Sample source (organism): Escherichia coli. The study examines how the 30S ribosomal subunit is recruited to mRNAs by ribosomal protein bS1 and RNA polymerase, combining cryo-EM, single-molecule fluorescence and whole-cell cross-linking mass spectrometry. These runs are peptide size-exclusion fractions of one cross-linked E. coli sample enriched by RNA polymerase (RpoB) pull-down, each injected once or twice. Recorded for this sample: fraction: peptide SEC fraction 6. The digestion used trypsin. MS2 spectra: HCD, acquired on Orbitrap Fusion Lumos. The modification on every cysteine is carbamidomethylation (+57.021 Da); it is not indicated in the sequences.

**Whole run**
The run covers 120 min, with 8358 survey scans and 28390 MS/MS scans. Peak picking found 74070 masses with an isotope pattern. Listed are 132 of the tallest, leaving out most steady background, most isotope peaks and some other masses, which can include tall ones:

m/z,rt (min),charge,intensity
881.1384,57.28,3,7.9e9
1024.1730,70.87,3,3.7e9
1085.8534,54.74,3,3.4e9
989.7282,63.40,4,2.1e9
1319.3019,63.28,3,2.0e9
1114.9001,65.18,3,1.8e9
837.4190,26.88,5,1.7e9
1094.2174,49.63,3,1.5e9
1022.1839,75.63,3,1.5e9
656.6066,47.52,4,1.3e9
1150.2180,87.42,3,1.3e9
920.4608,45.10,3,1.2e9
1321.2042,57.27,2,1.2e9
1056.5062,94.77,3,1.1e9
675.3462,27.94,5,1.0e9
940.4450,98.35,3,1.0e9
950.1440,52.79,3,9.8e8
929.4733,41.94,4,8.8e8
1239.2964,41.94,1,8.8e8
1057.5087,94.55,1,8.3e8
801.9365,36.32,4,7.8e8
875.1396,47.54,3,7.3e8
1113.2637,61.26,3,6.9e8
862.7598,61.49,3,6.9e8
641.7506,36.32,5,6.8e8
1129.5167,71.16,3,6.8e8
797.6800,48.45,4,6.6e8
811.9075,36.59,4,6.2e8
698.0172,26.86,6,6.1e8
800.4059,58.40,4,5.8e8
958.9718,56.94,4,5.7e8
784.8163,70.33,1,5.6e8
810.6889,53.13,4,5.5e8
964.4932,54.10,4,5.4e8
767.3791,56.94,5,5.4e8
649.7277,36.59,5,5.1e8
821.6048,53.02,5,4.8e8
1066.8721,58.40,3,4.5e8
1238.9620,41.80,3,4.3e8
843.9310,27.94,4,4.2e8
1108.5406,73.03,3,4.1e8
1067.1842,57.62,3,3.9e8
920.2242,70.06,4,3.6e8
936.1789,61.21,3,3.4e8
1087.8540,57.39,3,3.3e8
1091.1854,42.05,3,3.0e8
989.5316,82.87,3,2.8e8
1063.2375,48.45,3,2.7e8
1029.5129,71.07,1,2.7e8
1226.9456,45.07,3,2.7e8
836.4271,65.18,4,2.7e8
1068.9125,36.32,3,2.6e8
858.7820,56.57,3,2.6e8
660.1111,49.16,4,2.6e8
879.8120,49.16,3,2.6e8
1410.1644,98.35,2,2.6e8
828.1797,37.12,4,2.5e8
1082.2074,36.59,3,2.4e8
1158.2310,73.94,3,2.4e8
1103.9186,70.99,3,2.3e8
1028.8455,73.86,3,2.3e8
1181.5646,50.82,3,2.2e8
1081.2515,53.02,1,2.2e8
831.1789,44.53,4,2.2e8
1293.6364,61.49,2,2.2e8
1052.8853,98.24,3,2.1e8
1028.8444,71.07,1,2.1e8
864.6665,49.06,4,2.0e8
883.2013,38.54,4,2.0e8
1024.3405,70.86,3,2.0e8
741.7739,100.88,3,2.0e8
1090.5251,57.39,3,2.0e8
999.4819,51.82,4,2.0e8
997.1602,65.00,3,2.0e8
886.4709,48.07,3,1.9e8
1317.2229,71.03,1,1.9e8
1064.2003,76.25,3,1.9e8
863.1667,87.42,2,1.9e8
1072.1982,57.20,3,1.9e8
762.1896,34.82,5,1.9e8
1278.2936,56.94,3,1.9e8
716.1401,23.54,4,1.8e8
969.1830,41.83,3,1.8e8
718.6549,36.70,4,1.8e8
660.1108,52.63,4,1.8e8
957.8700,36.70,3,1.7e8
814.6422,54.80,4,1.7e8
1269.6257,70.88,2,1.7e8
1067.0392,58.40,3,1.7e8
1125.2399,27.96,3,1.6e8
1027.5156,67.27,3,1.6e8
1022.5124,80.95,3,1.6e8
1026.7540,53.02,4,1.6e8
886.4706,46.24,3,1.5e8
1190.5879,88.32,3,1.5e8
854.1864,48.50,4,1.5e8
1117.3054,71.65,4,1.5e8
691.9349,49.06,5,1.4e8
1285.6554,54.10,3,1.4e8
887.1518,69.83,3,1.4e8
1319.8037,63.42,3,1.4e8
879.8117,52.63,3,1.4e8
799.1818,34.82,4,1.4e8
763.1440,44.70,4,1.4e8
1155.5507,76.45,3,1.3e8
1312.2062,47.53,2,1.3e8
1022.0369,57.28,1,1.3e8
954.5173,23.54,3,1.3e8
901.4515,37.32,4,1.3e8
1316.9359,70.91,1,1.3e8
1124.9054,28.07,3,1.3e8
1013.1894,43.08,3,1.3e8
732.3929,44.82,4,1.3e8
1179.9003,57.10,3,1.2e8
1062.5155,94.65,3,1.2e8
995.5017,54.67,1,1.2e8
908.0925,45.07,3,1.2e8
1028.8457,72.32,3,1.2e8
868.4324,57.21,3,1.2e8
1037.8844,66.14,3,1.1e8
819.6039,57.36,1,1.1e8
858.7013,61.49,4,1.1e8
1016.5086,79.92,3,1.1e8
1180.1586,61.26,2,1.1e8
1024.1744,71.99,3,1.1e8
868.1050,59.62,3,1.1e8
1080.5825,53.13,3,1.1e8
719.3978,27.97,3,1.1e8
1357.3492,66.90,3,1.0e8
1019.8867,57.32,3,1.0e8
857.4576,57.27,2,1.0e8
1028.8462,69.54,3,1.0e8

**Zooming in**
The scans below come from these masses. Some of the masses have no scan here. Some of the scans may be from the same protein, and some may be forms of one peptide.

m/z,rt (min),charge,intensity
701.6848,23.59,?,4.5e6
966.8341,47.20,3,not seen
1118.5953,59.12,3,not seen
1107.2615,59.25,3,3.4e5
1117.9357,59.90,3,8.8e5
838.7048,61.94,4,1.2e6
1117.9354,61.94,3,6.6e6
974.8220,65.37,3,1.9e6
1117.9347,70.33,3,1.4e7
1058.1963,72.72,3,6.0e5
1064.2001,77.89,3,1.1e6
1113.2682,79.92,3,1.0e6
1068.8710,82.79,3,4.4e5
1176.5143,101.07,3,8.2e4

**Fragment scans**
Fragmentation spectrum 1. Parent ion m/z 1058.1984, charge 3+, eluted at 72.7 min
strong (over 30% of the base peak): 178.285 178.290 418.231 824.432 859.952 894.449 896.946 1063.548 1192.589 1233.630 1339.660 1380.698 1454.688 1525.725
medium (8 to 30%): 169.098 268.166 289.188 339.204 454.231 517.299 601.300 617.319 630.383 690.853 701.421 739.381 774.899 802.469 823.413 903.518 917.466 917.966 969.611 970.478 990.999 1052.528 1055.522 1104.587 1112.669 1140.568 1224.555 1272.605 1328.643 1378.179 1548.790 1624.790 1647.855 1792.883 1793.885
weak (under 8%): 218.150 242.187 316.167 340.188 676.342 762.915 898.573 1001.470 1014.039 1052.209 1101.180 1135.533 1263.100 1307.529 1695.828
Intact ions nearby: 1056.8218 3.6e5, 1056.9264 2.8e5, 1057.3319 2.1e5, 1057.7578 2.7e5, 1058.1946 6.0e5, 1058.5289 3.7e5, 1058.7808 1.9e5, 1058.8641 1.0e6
Call: LD(-18.01)GASLHFAPLEFPAVADFECTTALVEAAK 45%; LDGAS(-18.01)LHFAPLEFPAVADFECTTALVEAAK 40%
Source protein: Uridine phosphorylase (udp, P12758)
Marked peaks for the leading candidate:
169.098  AP internal
218.150  y2
268.166  PAV internal
289.188  y3
316.167  FAP internal
339.204  PAVA internal
340.188  PLE internal
418.231  y4
454.231  PAVAD internal
517.299  y5
601.300  PAVADF internal
617.319  b12²⁺
630.383  y6
676.342  b7
690.853  b13²⁺
701.421  y7
739.381  b14²⁺
774.899  b15²⁺
802.469  y8
823.413  b8
824.432  b16²⁺
859.952  b17²⁺
894.449  b9
896.946  y17²⁺
903.518  y9
917.466  b18²⁺
917.966  b18²⁺ 13C
970.478  y18²⁺
990.999  b19²⁺
1052.528  prec-NH3³⁺
1055.522  b20²⁺
1063.548  y10
1104.587  b11
1135.533  b21²⁺
1192.589  y11
1233.630  b12
1263.100  b24-H2O²⁺
1328.643  b25²⁺
1339.660  y12
1378.179  b26²⁺
1380.698  b13
1454.688  y13
1525.725  y14
1548.790  b15
1624.790  y15
1647.855  b16
1695.828  y16
1792.883  y17
1793.885  y17 13C

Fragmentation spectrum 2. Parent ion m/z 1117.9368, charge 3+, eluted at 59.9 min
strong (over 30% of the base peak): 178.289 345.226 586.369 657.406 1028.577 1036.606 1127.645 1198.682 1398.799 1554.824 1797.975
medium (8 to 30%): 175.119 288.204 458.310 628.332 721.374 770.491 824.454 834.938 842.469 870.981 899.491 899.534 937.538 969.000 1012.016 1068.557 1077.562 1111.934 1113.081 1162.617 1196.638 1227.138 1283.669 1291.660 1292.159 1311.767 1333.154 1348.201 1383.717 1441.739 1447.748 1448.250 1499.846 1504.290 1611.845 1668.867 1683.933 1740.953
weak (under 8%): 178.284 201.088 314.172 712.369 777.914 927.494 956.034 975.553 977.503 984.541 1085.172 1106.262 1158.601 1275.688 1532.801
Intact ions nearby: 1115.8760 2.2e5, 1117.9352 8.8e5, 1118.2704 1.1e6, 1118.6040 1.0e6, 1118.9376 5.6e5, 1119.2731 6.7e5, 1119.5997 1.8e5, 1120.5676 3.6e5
Call: unassigned

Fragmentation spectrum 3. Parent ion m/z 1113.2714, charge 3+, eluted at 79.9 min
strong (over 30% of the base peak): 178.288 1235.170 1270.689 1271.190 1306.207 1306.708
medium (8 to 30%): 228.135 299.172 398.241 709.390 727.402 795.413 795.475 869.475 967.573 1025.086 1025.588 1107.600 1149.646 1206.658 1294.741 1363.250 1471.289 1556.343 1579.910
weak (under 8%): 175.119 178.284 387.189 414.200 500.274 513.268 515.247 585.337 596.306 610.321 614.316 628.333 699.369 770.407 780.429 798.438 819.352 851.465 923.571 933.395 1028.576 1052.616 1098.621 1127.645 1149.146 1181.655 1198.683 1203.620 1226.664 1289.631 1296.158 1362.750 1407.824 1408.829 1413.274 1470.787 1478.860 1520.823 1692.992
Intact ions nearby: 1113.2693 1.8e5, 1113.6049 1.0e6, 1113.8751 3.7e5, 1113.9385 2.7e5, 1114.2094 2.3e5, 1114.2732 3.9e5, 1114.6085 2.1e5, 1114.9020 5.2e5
Call: VQAVDTIAAGDTFNGALITALLEEKPLPEAIR selected as M+1 90%
Source protein: Ribokinase (rbsK, P0A9J7)
Marked peaks:
175.119  y1
228.135  b2
299.172  b3
387.189  EEK internal
398.241  b4
414.200  QAVD internal
500.274  LEEK internal
513.268  b5
585.337  y5
596.306  b6-H2O
614.316  b6
709.390  b7-H2O
727.402  b7
780.429  b8-H2O
795.475  y7
798.438  b8
851.465  b9-H2O
869.475  b9
923.571  y8
967.573  y18²⁺
1052.616  y9
1181.655  y10
1289.631  b13
1294.741  y11
1407.824  y12
1408.829  y12 13C
1478.860  y13
1579.910  y14
1692.992  y15

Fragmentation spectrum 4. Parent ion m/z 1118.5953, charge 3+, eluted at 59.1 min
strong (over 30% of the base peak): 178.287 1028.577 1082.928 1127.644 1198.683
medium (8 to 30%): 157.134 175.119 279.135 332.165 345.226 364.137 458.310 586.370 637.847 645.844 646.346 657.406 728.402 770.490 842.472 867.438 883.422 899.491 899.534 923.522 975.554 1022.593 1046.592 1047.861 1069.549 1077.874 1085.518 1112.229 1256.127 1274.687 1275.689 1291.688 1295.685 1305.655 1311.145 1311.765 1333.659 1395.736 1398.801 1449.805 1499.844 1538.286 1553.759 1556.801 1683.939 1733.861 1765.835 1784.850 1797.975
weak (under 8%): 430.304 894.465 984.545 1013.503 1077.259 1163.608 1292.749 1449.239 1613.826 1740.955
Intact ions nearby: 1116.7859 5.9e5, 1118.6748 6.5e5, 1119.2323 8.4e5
Call: unknown

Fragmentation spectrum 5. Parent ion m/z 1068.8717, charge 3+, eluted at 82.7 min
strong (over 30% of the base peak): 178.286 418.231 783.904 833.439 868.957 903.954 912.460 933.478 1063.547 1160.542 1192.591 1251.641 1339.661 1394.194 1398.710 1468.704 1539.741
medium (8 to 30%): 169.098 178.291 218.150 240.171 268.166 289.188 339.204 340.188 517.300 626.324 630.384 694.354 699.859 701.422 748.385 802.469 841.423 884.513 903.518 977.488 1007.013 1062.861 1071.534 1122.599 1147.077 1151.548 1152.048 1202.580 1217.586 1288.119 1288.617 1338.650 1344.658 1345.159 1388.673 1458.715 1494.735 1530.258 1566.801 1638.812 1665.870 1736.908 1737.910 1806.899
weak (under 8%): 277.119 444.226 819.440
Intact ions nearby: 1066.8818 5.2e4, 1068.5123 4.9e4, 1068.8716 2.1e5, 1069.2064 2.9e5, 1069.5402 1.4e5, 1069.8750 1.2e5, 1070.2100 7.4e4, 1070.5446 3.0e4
Call: no confident match

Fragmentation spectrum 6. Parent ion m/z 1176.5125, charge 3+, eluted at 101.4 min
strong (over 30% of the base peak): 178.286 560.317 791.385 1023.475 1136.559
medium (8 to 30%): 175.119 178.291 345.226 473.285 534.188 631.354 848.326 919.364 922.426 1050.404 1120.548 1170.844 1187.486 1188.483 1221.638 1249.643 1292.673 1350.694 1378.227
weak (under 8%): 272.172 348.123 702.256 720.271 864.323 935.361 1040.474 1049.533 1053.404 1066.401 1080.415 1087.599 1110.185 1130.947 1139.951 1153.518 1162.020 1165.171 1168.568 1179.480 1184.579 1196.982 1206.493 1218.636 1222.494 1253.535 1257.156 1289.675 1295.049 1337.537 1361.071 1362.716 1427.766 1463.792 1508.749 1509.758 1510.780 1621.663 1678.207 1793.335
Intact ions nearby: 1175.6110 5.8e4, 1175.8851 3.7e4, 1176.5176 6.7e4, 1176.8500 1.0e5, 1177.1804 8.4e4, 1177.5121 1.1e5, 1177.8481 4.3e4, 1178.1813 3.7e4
Call: GSMEEWQAMGVMNYEM(+15.99)ESATLLTMCASQGLR 85%; GSMEEWQAMGVM(+15.99)NYEMESATLLTMCASQGLR 5%; GSMEEWQAM(+15.99)GVMNYEMESATLLTMCASQGLR 5%
Source protein: Uridine phosphorylase (udp, P12758)
Marked peaks for the leading candidate:
175.119  y1
345.226  y3
348.123  SME internal
473.285  y4
534.188  b5
560.317  y5
631.354  y6
702.256  b6-H2O
720.271  b6
791.385  y7
848.326  b7
919.364  b8
922.426  y8
1023.475  y9
1050.404  b9
1136.559  y10
1170.844  prec-NH3³⁺
1188.483  b11-H2O
1206.493  b11
1249.643  y11
1337.537  b12
1350.694  y12
1508.749  y14
1509.758  y14 13C

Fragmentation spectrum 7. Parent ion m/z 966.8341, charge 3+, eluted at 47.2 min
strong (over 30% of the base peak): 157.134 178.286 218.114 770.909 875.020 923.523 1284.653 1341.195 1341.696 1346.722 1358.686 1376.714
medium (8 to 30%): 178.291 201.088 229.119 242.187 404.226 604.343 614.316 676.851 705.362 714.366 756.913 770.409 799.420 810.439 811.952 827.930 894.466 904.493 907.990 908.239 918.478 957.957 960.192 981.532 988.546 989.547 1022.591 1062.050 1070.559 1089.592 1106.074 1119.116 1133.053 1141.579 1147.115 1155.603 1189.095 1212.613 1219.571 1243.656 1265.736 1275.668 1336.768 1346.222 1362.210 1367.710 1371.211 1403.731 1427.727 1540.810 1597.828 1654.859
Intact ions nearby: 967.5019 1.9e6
Call: AELDGKPVIVCSTGIGGPSTSIAVEELAQ 99%
Source protein: Uridine phosphorylase (udp, P12758)
Marked peaks:
201.088  b2
218.114  y2
229.119  LD internal
614.316  b6
676.851  b13-H2O²⁺
705.362  b14-H2O²⁺
714.366  b14²⁺
770.909  b15²⁺
799.420  b16²⁺
810.439  b8
827.930  b17²⁺
923.523  b9
1022.591  b10
1062.050  b22-NH3²⁺
1070.559  b22²⁺
1106.074  b23²⁺
1155.603  b24²⁺
1284.653  b26²⁺
1341.195  b27²⁺
1341.696  b27²⁺ 13C
1358.686  y14
1367.710  b28-H2O²⁺
1376.714  b28²⁺
1427.727  b14
1540.810  b15
1597.828  b16
1654.859  b17

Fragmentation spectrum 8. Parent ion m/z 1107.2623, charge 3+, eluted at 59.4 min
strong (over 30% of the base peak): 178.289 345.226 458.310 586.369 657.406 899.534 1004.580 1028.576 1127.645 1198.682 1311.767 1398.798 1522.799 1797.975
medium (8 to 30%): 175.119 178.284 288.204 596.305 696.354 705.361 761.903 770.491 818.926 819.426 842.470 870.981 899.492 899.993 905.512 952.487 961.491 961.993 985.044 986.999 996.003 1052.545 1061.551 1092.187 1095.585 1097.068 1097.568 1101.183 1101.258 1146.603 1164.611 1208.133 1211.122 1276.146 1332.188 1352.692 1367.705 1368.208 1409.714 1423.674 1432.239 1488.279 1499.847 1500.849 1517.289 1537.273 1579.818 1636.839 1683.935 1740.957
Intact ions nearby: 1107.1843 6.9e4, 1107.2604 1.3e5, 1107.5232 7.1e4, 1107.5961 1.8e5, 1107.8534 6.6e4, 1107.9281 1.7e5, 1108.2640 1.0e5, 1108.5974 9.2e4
Call: AELD(-18.01)GKPVIVCSTGIGGPSTSIAVEELAQLGIR 50%; AE(-18.01)LDGKPVIVCSTGIGGPSTSIAVEELAQLGIR 35%
Source protein: Uridine phosphorylase (udp, P12758)
Marked peaks for the leading candidate:
175.119  y1
288.204  y2
345.226  y3
458.310  y4
586.369  y5
596.305  b6
657.406  y6
696.354  b14-H2O²⁺
705.361  b14²⁺
761.903  b15²⁺
770.491  y7
818.926  b17²⁺
819.426  b17²⁺ 13C
842.470  y16²⁺
870.981  y17²⁺
899.492  y18²⁺
899.534  y8
899.993  y18²⁺ 13C
905.512  b9
952.487  b20-H2O²⁺
961.491  b20²⁺
961.993  b20²⁺ 13C
996.003  b21-H2O²⁺
1004.580  b10
1028.576  y9
1052.545  b22-H2O²⁺
1061.551  b22²⁺
1097.068  b23²⁺
1097.568  b23²⁺ 13C
1101.258  prec-H2O³⁺
1127.645  y10
1146.603  b24²⁺
1164.611  b11
1198.682  y11
1208.133  y24²⁺
1211.122  b25²⁺
1311.767  y12
1332.188  b27²⁺
1352.692  b13
1367.705  b28²⁺
1368.208  b28²⁺ 13C
1398.798  y13
1409.714  b14
1488.279  b30²⁺
1499.847  y14
1500.849  y14 13C
1522.799  b15
1579.818  b16
1636.839  b17
1683.935  y16
1740.957  y17
1797.975  y18

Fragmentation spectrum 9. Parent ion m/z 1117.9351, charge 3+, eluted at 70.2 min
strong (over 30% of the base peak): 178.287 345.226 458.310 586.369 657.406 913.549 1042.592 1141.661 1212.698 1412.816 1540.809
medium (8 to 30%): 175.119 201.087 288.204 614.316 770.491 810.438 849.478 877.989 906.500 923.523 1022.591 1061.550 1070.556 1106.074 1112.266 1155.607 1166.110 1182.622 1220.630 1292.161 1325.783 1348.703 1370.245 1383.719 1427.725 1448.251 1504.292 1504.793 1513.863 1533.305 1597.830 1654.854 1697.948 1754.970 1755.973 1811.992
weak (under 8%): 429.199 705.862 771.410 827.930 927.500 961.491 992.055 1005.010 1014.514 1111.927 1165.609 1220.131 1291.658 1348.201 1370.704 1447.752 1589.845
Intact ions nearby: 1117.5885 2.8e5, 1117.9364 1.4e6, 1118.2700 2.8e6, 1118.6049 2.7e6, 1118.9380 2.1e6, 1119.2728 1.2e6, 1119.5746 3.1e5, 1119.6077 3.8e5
Compared with scan 7, this peptide measures about 453.30 Da heavier. The peaks in common include scan 7's b14, b15, b16, b17, b17²⁺, b22²⁺, b23²⁺ and b24²⁺. Shifted by that mass: scan 7's y14 to 1811.992 (y18 here).
Call: AELDGKPVIVCSTGIGGPSTSIAVEE(+14.02)LAQLGIR 90%
Source protein: Uridine phosphorylase (udp, P12758)
Marked peaks:
175.119  y1
201.087  b2
288.204  y2
345.226  y3
429.199  b4
458.310  y4
586.369  y5
614.316  b6
657.406  y6
770.491  y7
810.438  b8
827.930  b17²⁺
849.478  y16²⁺
877.989  y17²⁺
906.500  y18²⁺
913.549  y8
923.523  b9
961.491  b20-H2O²⁺
1005.010  b21-H2O²⁺
1022.591  b10
1042.592  y9
1061.550  b22-H2O²⁺
1070.556  b22²⁺
1106.074  b23²⁺
1111.927  prec-H2O³⁺
1112.266  prec-NH3³⁺
1141.661  y10
1155.607  b24²⁺
1165.609  y23²⁺
1166.110  y23²⁺ 13C
1182.622  b11
1212.698  y11
1220.131  b25²⁺
1220.630  b25²⁺ 13C
1291.658  b26²⁺
1292.161  b26²⁺ 13C
1325.783  y12
1348.201  b27²⁺
1348.703  b27²⁺ 13C
1370.704  b13
1383.719  b28²⁺
1412.816  y13
1427.725  b14
1447.752  b29²⁺
1448.251  b29²⁺ 13C
1504.292  b30²⁺
1504.793  b30²⁺ 13C
1513.863  y14
1540.809  b15
1597.830  b16
1654.854  b17
1697.948  y16
1754.970  y17
1755.973  y17 13C
1811.992  y18

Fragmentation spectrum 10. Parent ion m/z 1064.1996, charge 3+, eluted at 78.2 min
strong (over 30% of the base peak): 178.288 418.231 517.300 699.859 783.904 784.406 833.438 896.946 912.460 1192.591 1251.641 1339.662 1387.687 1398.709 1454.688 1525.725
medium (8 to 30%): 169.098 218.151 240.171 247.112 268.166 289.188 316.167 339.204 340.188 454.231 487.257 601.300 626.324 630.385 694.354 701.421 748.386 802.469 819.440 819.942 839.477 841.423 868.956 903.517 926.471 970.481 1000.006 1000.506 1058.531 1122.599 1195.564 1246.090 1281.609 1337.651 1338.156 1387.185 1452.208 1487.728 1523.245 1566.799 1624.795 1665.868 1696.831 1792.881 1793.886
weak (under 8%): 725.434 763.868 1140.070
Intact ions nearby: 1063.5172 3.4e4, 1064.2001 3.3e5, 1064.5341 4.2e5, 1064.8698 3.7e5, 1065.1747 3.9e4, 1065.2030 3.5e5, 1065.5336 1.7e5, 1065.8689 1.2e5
Call: LDGASLHFAPLEFPAVADFECTTALVEAAK 99%
Source protein: Uridine phosphorylase (udp, P12758)
Marked peaks:
169.098  AP internal
218.151  y2
268.166  PAV internal
289.188  y3
316.167  FAP internal
339.204  PAVA internal
340.188  PLE internal
418.231  y4
454.231  PAVAD internal
487.257  PLEF internal
517.300  y5
601.300  PAVADF internal
626.324  b12²⁺
630.385  y6
694.354  b7
699.859  b13²⁺
701.421  y7
748.386  b14²⁺
783.904  b15²⁺
784.406  b15²⁺ 13C
802.469  y8
833.438  b16²⁺
841.423  b8
868.956  b17²⁺
896.946  y17²⁺
903.517  y9
912.460  b9
926.471  b18²⁺
970.481  y18²⁺
1000.006  b19²⁺
1000.506  b19²⁺ 13C
1058.531  prec-NH3³⁺
1122.599  b11
1140.070  y21²⁺
1192.591  y11
1251.641  b12
1337.651  b25²⁺
1338.156  b25²⁺ 13C
1339.662  y12
1387.185  b26²⁺
1387.687  b26²⁺ 13C
1398.709  b13
1454.688  y13
1525.725  y14
1566.799  b15
1624.795  y15
1665.868  b16
1792.881  y17
1793.886  y17 13C

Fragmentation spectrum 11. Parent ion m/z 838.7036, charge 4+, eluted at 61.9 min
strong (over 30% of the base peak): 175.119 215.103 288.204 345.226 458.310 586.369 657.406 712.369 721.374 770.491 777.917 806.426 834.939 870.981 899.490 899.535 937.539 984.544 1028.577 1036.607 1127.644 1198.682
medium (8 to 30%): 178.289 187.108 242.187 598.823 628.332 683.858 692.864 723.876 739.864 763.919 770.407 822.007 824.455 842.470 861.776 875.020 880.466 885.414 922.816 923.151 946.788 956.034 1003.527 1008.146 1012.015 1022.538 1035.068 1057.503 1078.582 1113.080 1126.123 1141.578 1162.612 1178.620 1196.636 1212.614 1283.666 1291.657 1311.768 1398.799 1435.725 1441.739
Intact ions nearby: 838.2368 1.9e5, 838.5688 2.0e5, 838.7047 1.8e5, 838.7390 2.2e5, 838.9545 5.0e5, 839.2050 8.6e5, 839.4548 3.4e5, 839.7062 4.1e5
The same neutral mass as scan 9, in a different charge state, but 8 min earlier. A modification may sit on another residue here, which would move the fragments between the two sites. The peaks in common include that scan's b26²⁺, y1, y2, y3, y4, y5, y6 and y7.
Call: AE(+14.02)LDGKPVIVCSTGIGGPSTSIAVEELAQLGIR 85%
Source protein: Uridine phosphorylase (udp, P12758)
Marked peaks:
175.119  y1
187.108  a2
215.103  b2
288.204  y2
345.226  y3
458.310  y4
586.369  y5
598.823  b11²⁺
628.332  b6
657.406  y6
683.858  b13-H2O²⁺
692.864  b13²⁺
712.369  b14-H2O²⁺
721.374  b14²⁺
770.491  y7
777.917  b15²⁺
806.426  b16²⁺
824.455  b8
834.939  b17²⁺
842.470  y16²⁺
870.981  y17²⁺
899.490  y18²⁺
899.535  y8
937.539  b9
956.034  y19²⁺
984.544  y20²⁺
1012.015  b21-H2O²⁺
1028.577  y9
1035.068  y21²⁺
1036.607  b10
1078.582  y22²⁺
1113.080  b23²⁺
1127.644  y10
1162.612  b24²⁺
1178.620  b11-H2O
1196.636  b11
1198.682  y11
1283.666  b12
1291.657  b26²⁺
1311.768  y12
1398.799  y13
1441.739  b14

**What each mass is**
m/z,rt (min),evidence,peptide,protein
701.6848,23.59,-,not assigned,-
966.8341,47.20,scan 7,AELDGKPVIVCSTGIGGPSTSIAVEELAQ,udp
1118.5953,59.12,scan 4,not assigned,-
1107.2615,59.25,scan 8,AELD(-18.01)GKPVIVCSTGIGGPSTSIAVEELAQLGIR (site uncertain),udp
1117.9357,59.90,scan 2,not assigned,-
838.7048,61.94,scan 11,AE(+14.02)LDGKPVIVCSTGIGGPSTSIAVEELAQLGIR,udp
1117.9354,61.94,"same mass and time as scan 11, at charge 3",AE(+14.02)LDGKPVIVCSTGIGGPSTSIAVEELAQLGIR,udp
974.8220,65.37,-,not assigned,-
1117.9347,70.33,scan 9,AELDGKPVIVCSTGIGGPSTSIAVEE(+14.02)LAQLGIR,udp
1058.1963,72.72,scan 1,LD(-18.01)GASLHFAPLEFPAVADFECTTALVEAAK (site uncertain),udp
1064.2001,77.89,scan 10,LDGASLHFAPLEFPAVADFECTTALVEAAK,udp
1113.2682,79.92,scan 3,VQAVDTIAAGDTFNGALITALLEEKPLPEAIR selected as M+1,rbsK
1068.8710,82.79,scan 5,not assigned,-
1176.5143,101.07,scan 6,GSMEEWQAMGVMNYEM(+15.99)ESATLLTMCASQGLR (site uncertain),udp

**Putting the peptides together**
- Scans 1, 6, 7, 8, 9, 10 and 11: 4 peptides of Uridine phosphorylase (udp, P12758). These scans cover residues 55-87, 116-145 and 182-212 of its 253 residues.